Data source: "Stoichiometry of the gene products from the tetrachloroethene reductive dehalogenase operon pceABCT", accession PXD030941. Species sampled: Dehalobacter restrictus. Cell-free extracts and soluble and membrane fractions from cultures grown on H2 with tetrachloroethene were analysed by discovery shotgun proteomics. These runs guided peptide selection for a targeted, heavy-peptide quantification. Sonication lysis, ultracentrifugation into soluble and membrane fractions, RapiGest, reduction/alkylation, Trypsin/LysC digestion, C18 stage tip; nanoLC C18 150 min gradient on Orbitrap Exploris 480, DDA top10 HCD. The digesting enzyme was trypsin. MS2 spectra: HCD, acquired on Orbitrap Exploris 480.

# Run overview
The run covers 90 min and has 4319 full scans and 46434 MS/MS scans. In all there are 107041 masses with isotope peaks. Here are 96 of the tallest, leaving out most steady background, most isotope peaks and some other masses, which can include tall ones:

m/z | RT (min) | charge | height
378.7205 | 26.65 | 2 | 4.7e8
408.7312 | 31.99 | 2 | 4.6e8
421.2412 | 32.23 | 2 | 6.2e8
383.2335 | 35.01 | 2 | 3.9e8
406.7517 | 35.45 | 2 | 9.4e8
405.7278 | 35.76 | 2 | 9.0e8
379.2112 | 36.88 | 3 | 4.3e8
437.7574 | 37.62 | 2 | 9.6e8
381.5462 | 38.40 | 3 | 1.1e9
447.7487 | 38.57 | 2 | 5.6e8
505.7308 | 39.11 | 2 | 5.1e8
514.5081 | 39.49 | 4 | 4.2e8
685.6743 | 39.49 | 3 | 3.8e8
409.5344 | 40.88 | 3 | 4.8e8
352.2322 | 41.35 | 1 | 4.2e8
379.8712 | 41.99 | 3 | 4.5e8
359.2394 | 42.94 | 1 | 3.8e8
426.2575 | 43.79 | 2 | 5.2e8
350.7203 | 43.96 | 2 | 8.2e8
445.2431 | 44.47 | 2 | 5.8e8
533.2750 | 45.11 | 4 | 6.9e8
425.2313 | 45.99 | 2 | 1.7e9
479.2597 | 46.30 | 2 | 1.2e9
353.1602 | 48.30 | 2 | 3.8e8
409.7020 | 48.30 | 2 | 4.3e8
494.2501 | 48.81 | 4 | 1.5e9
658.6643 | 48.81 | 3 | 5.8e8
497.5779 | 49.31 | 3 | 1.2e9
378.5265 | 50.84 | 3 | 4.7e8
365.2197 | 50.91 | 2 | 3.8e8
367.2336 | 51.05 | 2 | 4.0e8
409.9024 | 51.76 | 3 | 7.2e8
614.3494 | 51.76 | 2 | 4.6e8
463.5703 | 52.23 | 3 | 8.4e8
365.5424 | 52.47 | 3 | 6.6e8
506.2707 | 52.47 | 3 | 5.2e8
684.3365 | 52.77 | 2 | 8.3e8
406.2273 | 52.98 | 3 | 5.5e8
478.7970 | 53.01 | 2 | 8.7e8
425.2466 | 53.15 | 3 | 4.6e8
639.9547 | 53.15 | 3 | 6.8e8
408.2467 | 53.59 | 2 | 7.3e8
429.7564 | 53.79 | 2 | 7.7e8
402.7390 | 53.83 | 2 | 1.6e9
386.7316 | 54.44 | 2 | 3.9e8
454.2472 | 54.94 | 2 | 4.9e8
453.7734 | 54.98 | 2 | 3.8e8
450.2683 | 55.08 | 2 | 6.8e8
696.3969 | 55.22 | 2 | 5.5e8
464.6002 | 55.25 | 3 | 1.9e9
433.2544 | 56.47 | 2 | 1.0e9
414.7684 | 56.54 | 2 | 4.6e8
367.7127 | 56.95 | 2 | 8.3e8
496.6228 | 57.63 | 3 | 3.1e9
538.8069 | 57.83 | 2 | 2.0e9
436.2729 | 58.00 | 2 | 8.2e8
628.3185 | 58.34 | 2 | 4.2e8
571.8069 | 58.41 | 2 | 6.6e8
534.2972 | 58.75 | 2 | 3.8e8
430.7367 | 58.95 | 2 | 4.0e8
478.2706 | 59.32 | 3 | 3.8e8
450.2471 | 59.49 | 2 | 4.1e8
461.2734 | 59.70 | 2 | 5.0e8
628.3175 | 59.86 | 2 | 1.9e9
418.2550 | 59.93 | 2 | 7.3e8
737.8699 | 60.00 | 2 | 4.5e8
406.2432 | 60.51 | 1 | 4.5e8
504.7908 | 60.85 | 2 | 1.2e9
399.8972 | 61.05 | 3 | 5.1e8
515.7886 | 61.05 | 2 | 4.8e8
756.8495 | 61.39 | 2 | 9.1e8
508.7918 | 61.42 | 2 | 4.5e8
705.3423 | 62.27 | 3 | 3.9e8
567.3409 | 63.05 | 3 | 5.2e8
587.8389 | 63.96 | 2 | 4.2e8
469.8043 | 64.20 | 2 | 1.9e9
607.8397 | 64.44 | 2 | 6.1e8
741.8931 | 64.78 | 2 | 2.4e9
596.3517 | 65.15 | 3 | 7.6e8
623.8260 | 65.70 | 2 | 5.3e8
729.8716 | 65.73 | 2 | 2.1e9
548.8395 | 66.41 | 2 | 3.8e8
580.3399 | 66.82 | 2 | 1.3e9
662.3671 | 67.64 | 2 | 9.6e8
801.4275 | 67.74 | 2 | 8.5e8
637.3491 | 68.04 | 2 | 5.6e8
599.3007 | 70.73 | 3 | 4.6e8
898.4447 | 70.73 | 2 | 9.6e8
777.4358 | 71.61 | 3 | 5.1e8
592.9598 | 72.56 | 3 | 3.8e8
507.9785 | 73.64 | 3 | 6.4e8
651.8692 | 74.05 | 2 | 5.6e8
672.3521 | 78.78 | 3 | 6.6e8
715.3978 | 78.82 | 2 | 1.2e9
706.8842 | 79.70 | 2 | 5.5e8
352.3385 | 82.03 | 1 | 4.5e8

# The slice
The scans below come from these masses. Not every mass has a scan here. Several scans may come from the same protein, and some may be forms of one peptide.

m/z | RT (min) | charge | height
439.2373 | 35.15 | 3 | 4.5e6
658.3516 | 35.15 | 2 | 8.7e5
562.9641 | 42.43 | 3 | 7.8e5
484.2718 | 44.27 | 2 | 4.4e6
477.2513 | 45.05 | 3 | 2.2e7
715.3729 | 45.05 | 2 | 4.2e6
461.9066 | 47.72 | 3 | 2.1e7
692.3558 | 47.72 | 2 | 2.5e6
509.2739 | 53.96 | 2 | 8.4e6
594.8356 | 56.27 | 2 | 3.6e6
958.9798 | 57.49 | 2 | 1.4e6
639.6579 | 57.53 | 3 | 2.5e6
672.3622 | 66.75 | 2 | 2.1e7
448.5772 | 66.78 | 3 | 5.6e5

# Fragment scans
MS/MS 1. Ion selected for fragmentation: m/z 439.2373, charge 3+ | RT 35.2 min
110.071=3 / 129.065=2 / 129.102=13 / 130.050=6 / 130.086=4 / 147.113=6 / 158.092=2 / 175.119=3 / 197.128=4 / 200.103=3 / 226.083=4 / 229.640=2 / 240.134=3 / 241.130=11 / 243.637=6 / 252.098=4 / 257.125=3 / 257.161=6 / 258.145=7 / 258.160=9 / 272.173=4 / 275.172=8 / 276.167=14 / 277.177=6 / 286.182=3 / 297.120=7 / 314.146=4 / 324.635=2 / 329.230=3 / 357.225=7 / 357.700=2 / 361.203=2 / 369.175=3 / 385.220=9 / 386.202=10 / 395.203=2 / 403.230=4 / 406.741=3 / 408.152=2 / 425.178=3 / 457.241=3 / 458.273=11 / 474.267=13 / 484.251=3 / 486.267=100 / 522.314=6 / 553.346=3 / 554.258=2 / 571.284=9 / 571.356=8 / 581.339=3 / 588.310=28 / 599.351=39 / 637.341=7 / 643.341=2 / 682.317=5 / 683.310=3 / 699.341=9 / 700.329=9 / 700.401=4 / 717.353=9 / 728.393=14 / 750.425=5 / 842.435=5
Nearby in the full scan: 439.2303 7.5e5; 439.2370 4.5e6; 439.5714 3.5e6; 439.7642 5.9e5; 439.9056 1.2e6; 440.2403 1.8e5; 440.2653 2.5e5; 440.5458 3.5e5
First choice: TRVEIENAQQK, very strong
Labelled peaks: 147.113 is y1, 275.172 is y2, 403.230 is y3, 474.267 is y4, 588.310 is y5, 717.353 is y6, 357.225 is b3, 486.267 is b4, 243.637 is b4 2+, 599.351 is b5, 728.393 is b6, 842.435 is b7, 457.241 is b8 2+, 129.102 is y1-H2O, 130.086 is y1-NH3, 257.161 is y2-H2O, 258.145 is y2-NH3, 385.220 is y3-H2O, 386.202 is y3-NH3, 571.284 is y5-NH3, 699.341 is y6-H2O, 700.329 is y6-NH3, 241.130 is b2-NH3, 581.339 is b5-H2O, 329.230 is a3, 458.273 is a4, 571.356 is a5, 700.401 is a6, 200.103 is int(AQ), 257.125 is int(QQ), 314.146 is int(NAQ)

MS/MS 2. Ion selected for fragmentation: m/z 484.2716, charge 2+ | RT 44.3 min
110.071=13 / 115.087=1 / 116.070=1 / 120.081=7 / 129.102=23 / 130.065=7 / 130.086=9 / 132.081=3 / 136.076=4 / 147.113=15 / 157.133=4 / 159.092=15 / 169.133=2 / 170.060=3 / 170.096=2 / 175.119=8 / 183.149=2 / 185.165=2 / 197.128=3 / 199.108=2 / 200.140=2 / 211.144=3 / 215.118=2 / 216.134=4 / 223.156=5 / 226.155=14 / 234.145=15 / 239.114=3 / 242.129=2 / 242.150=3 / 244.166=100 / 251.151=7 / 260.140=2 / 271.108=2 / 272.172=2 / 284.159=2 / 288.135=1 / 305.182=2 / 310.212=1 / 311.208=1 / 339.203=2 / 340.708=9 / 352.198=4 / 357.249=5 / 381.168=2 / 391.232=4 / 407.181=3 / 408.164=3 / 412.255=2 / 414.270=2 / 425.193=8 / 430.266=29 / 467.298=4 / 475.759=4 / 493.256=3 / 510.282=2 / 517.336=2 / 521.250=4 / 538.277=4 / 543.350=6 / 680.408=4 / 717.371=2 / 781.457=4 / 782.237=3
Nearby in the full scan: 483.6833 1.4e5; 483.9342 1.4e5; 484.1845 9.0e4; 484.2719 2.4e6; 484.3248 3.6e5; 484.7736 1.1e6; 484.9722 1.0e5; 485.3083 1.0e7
First choice: WTHIPVSK, very strong
Labelled peaks: 147.113 is y1, 234.145 is y2, 430.266 is y4, 543.350 is y5, 680.408 is y6, 340.708 is y6 2+, 781.457 is y7, 391.232 is y7 2+, 288.135 is b2, 425.193 is b3, 538.277 is b4, 129.102 is y1-H2O, 130.086 is y1-NH3, 216.134 is y2-H2O, 412.255 is y4-H2O, 407.181 is b3-H2O, 260.140 is a2, 510.282 is a4, 475.759 is precursor-NH3 2+, 284.159 is int(PVS), 310.212 is int(IPV), 352.198 is int(THI), 110.071 is imm(H), 159.092 is imm(W)

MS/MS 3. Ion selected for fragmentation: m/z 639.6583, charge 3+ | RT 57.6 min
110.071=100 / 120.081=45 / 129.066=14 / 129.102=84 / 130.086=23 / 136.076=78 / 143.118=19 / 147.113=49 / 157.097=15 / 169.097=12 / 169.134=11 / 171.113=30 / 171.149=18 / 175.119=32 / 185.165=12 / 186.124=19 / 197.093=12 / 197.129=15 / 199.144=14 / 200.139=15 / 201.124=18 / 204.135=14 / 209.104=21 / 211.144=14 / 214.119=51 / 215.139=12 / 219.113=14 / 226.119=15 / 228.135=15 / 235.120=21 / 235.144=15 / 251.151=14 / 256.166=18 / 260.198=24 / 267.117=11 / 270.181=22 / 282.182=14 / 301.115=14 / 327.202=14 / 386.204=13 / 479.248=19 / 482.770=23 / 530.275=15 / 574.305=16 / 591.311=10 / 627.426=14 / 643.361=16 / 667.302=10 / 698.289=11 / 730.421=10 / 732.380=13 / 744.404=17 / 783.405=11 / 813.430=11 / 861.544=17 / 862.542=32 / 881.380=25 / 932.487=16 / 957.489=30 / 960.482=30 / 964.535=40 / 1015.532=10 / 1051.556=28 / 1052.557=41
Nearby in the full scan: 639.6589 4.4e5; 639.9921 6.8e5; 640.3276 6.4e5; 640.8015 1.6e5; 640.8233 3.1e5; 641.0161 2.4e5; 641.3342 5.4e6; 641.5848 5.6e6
First choice: LRMEITSEPQELDDIK, very strong
Labelled peaks: 147.113 is y1, 260.198 is y2, 732.380 is y6, 957.489 is y8, 479.248 is y8 2+, 530.275 is b4, 643.361 is b5, 744.404 is b6, 960.482 is b8, 129.102 is y1-H2O, 130.086 is y1-NH3, 813.430 is b7-H2O, 932.487 is a8

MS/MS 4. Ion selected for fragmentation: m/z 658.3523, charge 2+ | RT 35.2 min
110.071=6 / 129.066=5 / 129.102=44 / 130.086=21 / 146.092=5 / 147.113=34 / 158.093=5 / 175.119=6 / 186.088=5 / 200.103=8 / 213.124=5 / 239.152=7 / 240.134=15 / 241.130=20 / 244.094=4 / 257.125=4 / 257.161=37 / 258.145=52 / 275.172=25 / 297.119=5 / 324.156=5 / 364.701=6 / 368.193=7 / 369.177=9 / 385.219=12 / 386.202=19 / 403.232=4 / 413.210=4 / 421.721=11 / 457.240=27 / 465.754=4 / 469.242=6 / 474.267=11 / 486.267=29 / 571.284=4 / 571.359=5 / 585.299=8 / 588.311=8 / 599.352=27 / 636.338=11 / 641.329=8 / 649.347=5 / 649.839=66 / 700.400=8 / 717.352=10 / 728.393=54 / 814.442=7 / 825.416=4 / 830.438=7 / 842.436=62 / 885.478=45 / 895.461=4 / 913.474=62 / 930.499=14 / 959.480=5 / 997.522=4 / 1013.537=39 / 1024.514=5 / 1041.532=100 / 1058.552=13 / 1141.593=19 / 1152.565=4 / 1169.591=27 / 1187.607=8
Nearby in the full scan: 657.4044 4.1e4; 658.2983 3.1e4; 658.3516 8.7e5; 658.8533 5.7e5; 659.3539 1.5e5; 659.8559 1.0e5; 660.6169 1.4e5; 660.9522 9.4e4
Same neutral mass as scan 1, at another charge and at about the same time. The peaks in common include that scan's b7, b8 2+, y1, y2, y3, y4, y5 and y6.
First choice: TRVEIENAQQK, very strong
Labelled peaks: 147.113 is y1, 275.172 is y2, 403.232 is y3, 474.267 is y4, 588.311 is y5, 717.352 is y6, 830.438 is y7, 959.480 is y8, 1058.552 is y9, 486.267 is b4, 599.352 is b5, 728.393 is b6, 364.701 is b6 2+, 842.436 is b7, 421.721 is b7 2+, 913.474 is b8, 457.240 is b8 2+, 1041.532 is b9, 1169.591 is b10, 585.299 is b10 2+, 129.102 is y1-H2O, 130.086 is y1-NH3, 257.161 is y2-H2O, 258.145 is y2-NH3, 385.219 is y3-H2O, 386.202 is y3-NH3, 571.284 is y5-NH3, 241.130 is b2-NH3, 469.242 is b4-NH3, 825.416 is b7-NH3, 413.210 is b7-NH3 2+, 895.461 is b8-H2O, 1024.514 is b9-NH3, 1152.565 is b10-NH3, 571.359 is a5, 700.400 is a6, 814.442 is a7, 885.478 is a8, 1013.537 is a9, 1141.593 is a10, 649.347 is precursor-H2O 2+, 649.839 is precursor-NH3 2+, 158.093 is int(NA-CO), 186.088 is int(NA), 200.103 is int(AQ), 244.094 is int(EN), 257.125 is int(QQ)

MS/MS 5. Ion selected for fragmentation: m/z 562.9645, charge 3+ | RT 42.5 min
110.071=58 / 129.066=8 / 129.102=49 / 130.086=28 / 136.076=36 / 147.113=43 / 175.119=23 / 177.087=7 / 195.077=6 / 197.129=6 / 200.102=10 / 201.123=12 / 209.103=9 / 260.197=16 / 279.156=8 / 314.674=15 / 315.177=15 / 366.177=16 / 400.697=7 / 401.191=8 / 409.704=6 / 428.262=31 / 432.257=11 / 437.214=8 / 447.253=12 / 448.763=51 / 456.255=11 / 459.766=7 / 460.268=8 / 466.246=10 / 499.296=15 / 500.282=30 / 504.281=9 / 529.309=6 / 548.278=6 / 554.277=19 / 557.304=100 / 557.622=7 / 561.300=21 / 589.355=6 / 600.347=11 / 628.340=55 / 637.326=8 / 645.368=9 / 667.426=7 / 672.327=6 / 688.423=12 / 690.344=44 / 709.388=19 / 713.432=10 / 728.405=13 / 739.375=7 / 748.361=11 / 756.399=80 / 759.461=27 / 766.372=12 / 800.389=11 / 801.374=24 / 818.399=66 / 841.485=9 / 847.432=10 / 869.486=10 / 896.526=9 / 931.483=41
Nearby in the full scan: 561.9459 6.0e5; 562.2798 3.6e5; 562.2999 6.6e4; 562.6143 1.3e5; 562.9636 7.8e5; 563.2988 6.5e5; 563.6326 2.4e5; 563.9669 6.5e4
First choice: RSALEAQLQEEREK, very strong
Labelled peaks: 147.113 is y1, 432.257 is y3, 561.300 is y4, 690.344 is y5, 818.399 is y6, 409.704 is y6 2+, 931.483 is y7, 466.246 is y7 2+, 315.177 is b3, 428.262 is b4, 557.304 is b5, 279.156 is b5 2+, 628.340 is b6, 314.674 is b6 2+, 756.399 is b7, 869.486 is b8, 129.102 is y1-H2O, 130.086 is y1-NH3, 672.327 is y5-H2O, 800.389 is y6-H2O, 801.374 is y6-NH3, 400.697 is y6-H2O 2+, 401.191 is y6-NH3 2+, 739.375 is b7-NH3, 529.309 is a5, 600.347 is a6, 728.405 is a7, 841.485 is a8, 200.102 is int(AQ)
Likely co-fragmented peptide: VEHAVETVIK, charge 2, m/z 562.82; its peaks: 260.197 is y2, 366.177 is b3, 437.214 is b4, 589.355 is y5, 688.423 is y6, 759.461 is y7, 766.372 is b7, 896.526 is y8

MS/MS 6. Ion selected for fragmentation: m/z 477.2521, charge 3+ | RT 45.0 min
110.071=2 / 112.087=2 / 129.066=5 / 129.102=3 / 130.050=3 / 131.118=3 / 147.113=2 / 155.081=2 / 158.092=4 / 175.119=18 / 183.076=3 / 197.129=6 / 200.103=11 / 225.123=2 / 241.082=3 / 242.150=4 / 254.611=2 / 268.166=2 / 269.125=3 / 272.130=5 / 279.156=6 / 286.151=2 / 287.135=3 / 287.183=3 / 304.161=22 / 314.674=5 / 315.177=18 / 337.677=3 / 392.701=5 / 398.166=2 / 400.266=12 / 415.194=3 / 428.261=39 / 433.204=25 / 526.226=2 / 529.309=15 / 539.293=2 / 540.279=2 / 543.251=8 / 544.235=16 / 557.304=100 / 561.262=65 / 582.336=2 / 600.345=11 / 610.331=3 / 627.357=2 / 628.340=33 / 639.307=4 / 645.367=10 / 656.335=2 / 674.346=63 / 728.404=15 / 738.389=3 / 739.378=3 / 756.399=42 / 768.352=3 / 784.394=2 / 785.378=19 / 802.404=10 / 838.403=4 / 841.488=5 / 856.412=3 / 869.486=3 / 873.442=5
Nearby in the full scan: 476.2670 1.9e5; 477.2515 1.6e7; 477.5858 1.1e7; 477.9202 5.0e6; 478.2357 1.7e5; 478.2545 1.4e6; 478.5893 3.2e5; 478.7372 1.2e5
Compared with scan 5, this peptide measures about 257.14 Da lighter. Recurring here: scan 5's b3, b4, b5, b5 2+, b6, b6 2+, b7 and b8. Moved by the same mass: that scan's y3 to 175.119 (y1 here), y4 to 304.161 (y2 here), y5 to 433.204 (y3 here), y6 to 561.262 (y4 here), y7 to 674.346 (y5 here).
First choice: RSALEAQLQEER, very strong
Labelled peaks: 175.119 is y1, 304.161 is y2, 433.204 is y3, 561.262 is y4, 674.346 is y5, 337.677 is y5 2+, 802.404 is y6, 873.442 is y7, 315.177 is b3, 158.092 is b3 2+, 428.261 is b4, 557.304 is b5, 279.156 is b5 2+, 628.340 is b6, 314.674 is b6 2+, 756.399 is b7, 869.486 is b8, 286.151 is y2-H2O, 287.135 is y2-NH3, 415.194 is y3-H2O, 543.251 is y4-H2O, 544.235 is y4-NH3, 272.130 is y4-H2O 2+, 656.335 is y5-H2O, 784.394 is y6-H2O, 785.378 is y6-NH3, 392.701 is y6-H2O 2+, 856.412 is y7-NH3, 539.293 is b5-H2O, 540.279 is b5-NH3, 610.331 is b6-H2O, 738.389 is b7-H2O, 739.378 is b7-NH3, 287.183 is a3, 400.266 is a4, 529.309 is a5, 600.345 is a6, 728.404 is a7, 841.488 is a8, 200.103 is int(AQ), 242.150 is int(QL), 112.087 is imm(R-NH3)

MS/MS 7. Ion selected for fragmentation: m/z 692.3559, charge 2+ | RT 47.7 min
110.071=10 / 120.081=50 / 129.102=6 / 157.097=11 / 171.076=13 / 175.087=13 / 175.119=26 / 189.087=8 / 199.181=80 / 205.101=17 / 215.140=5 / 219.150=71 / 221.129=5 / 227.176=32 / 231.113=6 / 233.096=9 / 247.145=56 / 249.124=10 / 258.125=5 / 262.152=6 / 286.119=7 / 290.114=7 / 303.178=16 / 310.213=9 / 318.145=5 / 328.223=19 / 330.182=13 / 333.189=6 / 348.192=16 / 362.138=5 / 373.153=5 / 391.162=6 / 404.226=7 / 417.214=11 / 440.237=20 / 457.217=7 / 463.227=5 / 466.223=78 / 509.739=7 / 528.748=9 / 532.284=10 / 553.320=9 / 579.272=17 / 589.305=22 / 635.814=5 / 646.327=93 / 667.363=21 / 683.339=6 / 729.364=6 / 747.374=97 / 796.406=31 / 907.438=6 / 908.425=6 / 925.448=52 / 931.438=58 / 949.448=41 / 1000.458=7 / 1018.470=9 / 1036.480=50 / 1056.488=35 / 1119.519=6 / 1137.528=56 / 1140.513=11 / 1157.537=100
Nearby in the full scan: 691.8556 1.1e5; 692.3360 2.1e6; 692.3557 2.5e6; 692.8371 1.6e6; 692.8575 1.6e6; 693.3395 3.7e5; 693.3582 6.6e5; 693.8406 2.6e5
First choice: LITMEENLHQR, very strong
Labelled peaks: 175.119 is y1, 303.178 is y2, 440.237 is y3, 553.320 is y4, 667.363 is y5, 796.406 is y6, 925.448 is y7, 463.227 is y7 2+, 1056.488 is y8, 528.748 is y8 2+, 1157.537 is y9, 579.272 is y9 2+, 635.814 is y10 2+, 227.176 is b2, 328.223 is b3, 907.438 is y7-H2O, 908.425 is y7-NH3, 1140.513 is y9-NH3, 310.213 is b3-H2O, 199.181 is a2, 362.138 is int(TME), 110.071 is imm(H)

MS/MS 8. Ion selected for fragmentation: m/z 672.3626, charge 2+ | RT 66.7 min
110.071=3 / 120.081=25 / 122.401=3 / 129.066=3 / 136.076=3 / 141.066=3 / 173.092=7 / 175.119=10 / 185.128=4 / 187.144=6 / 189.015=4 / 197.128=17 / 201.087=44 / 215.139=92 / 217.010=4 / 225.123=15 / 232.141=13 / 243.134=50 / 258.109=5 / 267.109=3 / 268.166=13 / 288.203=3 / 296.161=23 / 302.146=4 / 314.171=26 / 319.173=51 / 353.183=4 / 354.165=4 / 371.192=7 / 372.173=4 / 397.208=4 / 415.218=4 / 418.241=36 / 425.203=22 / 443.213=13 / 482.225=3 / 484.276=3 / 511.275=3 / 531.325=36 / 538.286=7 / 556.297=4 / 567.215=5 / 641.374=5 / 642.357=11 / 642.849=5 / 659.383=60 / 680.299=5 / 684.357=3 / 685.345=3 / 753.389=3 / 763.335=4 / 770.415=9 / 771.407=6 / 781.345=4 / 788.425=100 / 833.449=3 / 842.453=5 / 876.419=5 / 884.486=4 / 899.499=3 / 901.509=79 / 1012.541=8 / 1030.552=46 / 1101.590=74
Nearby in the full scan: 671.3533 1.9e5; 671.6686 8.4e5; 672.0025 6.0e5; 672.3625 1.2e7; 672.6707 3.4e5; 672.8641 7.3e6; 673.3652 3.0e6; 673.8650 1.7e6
First choice: ELAELEQLVSGR, very strong
Labelled peaks: 175.119 is y1, 232.141 is y2, 319.173 is y3, 418.241 is y4, 531.325 is y5, 659.383 is y6, 788.425 is y7, 901.509 is y8, 1030.552 is y9, 1101.590 is y10, 243.134 is b2, 314.171 is b3, 443.213 is b4, 556.297 is b5, 685.345 is b6, 302.146 is y3-NH3, 641.374 is y6-H2O, 642.357 is y6-NH3, 770.415 is y7-H2O, 771.407 is y7-NH3, 884.486 is y8-NH3, 1012.541 is y9-H2O, 225.123 is b2-H2O, 296.161 is b3-H2O, 425.203 is b4-H2O, 538.286 is b5-H2O, 215.139 is a2, 415.218 is a4, 173.092 is int(AE-CO), 185.128 is int(LA), 201.087 is int(AE), 258.109 is int(EQ), 353.183 is int(LEQ-H2O), 354.165 is int(ELE-H2O), 371.192 is int(LEQ), 372.173 is int(ELE), 484.276 is int(LEQL)

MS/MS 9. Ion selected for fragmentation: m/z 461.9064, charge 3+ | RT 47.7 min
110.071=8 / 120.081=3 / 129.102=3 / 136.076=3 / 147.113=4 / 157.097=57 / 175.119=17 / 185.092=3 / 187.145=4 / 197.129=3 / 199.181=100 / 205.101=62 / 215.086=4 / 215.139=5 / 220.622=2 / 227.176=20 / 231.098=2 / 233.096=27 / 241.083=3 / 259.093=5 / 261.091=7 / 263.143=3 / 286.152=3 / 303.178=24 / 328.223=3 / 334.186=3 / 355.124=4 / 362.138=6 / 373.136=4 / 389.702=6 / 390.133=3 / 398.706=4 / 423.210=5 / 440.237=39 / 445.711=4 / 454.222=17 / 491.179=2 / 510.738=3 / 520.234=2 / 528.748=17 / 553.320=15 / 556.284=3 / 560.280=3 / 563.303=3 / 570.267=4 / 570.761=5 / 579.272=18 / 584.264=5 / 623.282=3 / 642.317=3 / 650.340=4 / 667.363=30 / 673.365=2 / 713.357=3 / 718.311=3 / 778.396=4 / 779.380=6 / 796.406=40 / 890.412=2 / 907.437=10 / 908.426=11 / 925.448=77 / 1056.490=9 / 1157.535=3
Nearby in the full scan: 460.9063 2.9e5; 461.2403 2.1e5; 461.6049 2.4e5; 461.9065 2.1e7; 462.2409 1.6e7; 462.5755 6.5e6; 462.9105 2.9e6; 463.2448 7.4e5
The same neutral mass as scan 7, at another charge and at about the same time. Recurring here: scan 7's y4, y5, y6, y7, y8, y8 2+, y9 and y9 2+.
First choice: LITMEENLHQR, very strong
Labelled peaks: 175.119 is y1, 303.178 is y2, 440.237 is y3, 220.622 is y3 2+, 553.320 is y4, 667.363 is y5, 334.186 is y5 2+, 796.406 is y6, 398.706 is y6 2+, 925.448 is y7, 1056.490 is y8, 528.748 is y8 2+, 1157.535 is y9, 579.272 is y9 2+, 227.176 is b2, 328.223 is b3, 286.152 is y2-NH3, 423.210 is y3-NH3, 650.340 is y5-NH3, 778.396 is y6-H2O, 779.380 is y6-NH3, 389.702 is y6-H2O 2+, 907.437 is y7-H2O, 908.426 is y7-NH3, 454.222 is y7-H2O 2+, 520.234 is y8-NH3 2+, 570.267 is y9-H2O 2+, 570.761 is y9-NH3 2+, 199.181 is a2, 187.145 is int(IT-CO), 197.129 is int(IT-H2O), 205.101 is int(TM-CO), 215.086 is int(TM-H2O), 215.139 is int(IT), 231.098 is int(EE-CO), 233.096 is int(TM), 241.083 is int(EE-H2O), 259.093 is int(EE), 261.091 is int(ME), 355.124 is int(EEN-H2O), 362.138 is int(TME), 373.136 is int(EEN), 390.133 is int(MEE), 491.179 is int(TMEE), 110.071 is imm(H)
Likely co-fragmented peptide: NLREEALEFHK, charge 3, m/z 462.58; its peaks: 147.113 is y1, 560.280 is y4, 642.317 is b5, 673.365 is y5, 713.357 is b6

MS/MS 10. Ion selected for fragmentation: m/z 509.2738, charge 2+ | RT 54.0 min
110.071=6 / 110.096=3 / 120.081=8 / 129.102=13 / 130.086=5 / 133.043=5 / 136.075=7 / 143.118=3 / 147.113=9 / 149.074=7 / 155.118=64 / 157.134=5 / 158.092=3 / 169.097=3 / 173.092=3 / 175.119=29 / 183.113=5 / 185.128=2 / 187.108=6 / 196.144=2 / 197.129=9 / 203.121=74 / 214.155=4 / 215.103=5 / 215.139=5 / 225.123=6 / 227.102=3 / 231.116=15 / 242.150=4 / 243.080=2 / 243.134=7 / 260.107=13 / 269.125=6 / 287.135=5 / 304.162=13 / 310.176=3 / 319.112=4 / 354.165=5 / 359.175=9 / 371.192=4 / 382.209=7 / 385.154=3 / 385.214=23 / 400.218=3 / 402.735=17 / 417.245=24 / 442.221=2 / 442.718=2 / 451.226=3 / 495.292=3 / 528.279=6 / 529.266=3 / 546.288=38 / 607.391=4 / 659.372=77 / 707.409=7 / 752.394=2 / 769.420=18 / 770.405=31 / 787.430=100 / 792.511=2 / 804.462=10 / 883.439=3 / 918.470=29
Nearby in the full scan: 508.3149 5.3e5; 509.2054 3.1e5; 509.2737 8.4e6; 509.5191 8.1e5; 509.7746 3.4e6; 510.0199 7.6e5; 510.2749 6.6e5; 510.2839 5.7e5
First choice: VMQLEIER, very strong
Labelled peaks: 175.119 is y1, 304.162 is y2, 417.245 is y3, 546.288 is y4, 659.372 is y5, 787.430 is y6, 918.470 is y7, 231.116 is b2, 359.175 is b3, 158.092 is y1-NH3, 287.135 is y2-NH3, 400.218 is y3-NH3, 528.279 is y4-H2O, 529.266 is y4-NH3, 769.420 is y6-H2O, 770.405 is y6-NH3, 385.214 is y6-H2O 2+, 451.226 is y7-NH3 2+, 203.121 is a2, 214.155 is int(QL-CO), 215.139 is int(LE-CO), 225.123 is int(LE-H2O), 242.150 is int(QL), 243.134 is int(LE), 260.107 is int(MQ), 371.192 is int(QLE)

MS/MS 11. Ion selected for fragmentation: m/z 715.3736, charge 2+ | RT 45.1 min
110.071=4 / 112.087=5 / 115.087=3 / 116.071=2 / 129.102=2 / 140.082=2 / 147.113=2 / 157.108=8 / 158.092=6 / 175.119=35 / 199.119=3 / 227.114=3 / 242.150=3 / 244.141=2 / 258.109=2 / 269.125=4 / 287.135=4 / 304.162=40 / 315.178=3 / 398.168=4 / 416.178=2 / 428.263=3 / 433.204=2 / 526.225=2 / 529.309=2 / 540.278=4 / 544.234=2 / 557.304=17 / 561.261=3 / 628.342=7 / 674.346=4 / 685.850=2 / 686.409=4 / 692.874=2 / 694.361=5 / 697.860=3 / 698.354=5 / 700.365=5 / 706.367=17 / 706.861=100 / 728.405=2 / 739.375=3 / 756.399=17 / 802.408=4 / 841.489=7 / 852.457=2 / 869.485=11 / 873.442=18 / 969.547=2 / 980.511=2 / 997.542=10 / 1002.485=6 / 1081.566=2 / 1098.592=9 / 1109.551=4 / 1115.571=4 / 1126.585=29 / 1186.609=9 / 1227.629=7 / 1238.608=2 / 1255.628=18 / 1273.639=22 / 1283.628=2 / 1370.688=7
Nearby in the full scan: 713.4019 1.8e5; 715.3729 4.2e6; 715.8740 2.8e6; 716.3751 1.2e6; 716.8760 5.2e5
Same neutral mass as scan 6, in a different charge state and at about the same time. Shared peaks include scan 6's b8, y1, y2, y3, y4, y5, y6 and y7.
First choice: RSALEAQLQEER, very strong
Labelled peaks: 175.119 is y1, 304.162 is y2, 433.204 is y3, 561.261 is y4, 674.346 is y5, 802.408 is y6, 873.442 is y7, 1002.485 is y8, 1115.571 is y9, 1186.609 is y10, 1273.639 is y11, 244.141 is b2, 315.178 is b3, 428.263 is b4, 557.304 is b5, 628.342 is b6, 756.399 is b7, 869.485 is b8, 997.542 is b9, 1126.585 is b10, 1255.628 is b11, 157.108 is y1-H2O, 158.092 is y1-NH3, 287.135 is y2-NH3, 416.178 is y3-NH3, 544.234 is y4-NH3, 227.114 is b2-NH3, 540.278 is b5-NH3, 739.375 is b7-NH3, 852.457 is b8-NH3, 980.511 is b9-NH3, 1109.551 is b10-NH3, 1238.608 is b11-NH3, 529.309 is a5, 728.405 is a7, 841.489 is a8, 969.547 is a9, 1098.592 is a10, 1227.629 is a11, 706.367 is precursor-H2O 2+, 706.861 is precursor-NH3 2+, 242.150 is int(QL), 258.109 is int(QE), 112.087 is imm(R-NH3)

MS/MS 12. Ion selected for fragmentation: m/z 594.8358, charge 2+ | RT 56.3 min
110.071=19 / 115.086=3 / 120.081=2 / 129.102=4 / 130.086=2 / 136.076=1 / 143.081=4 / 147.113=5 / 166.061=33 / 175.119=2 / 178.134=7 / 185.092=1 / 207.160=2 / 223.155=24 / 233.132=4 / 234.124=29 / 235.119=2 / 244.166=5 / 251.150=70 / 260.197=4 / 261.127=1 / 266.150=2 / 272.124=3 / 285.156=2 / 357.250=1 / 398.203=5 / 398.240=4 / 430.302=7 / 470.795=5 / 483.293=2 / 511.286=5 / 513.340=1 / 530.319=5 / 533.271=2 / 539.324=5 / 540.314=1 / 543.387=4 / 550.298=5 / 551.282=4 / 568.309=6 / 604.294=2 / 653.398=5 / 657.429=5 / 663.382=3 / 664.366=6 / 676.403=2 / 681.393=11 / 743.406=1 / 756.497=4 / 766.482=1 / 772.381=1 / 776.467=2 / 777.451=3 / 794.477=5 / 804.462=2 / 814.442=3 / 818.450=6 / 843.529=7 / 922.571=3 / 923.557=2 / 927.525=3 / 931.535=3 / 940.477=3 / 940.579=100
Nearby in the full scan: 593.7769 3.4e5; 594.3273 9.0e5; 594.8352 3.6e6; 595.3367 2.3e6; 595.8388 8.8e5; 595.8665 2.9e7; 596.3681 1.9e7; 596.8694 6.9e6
First choice: AAELQYGVLPK, strong
Labelled peaks: 147.113 is y1, 244.166 is y2, 357.250 is y3, 513.340 is y5, 676.403 is y6, 804.462 is y7, 143.081 is b2, 272.124 is b3, 129.102 is y1-H2O, 130.086 is y1-NH3, 115.086 is a2, 136.076 is imm(Y)

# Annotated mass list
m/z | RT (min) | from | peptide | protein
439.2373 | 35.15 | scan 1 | TRVEIENAQQK | clpB
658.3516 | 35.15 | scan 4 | TRVEIENAQQK | clpB
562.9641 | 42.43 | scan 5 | RSALEAQLQEEREK | clpB
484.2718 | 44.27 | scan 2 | WTHIPVSK | clpB
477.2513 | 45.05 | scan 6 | RSALEAQLQEER | clpB
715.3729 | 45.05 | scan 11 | RSALEAQLQEER | clpB
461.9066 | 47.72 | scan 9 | LITMEENLHQR | clpB
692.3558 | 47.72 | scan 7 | LITMEENLHQR | clpB
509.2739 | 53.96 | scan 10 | VMQLEIER | clpB
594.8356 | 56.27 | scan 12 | AAELQYGVLPK | clpB
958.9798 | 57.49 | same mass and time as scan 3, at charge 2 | LRMEITSEPQELDDIK | clpB
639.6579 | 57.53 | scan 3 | LRMEITSEPQELDDIK | clpB
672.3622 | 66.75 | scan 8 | ELAELEQLVSGR | clpB
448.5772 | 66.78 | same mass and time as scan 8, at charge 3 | ELAELEQLVSGR | clpB

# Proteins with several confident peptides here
- Scans 1, 2, 3, 4, 5, 6, 7, 8, 9, 10, 11 and 12: 9 peptides of Chaperone protein ClpB (clpB, A0A857DIZ3). These scans cover residues 403-418, 421-428, 457-470, 484-494, 500-510, 514-525, 546-553 and 562-572 of its 861 residues.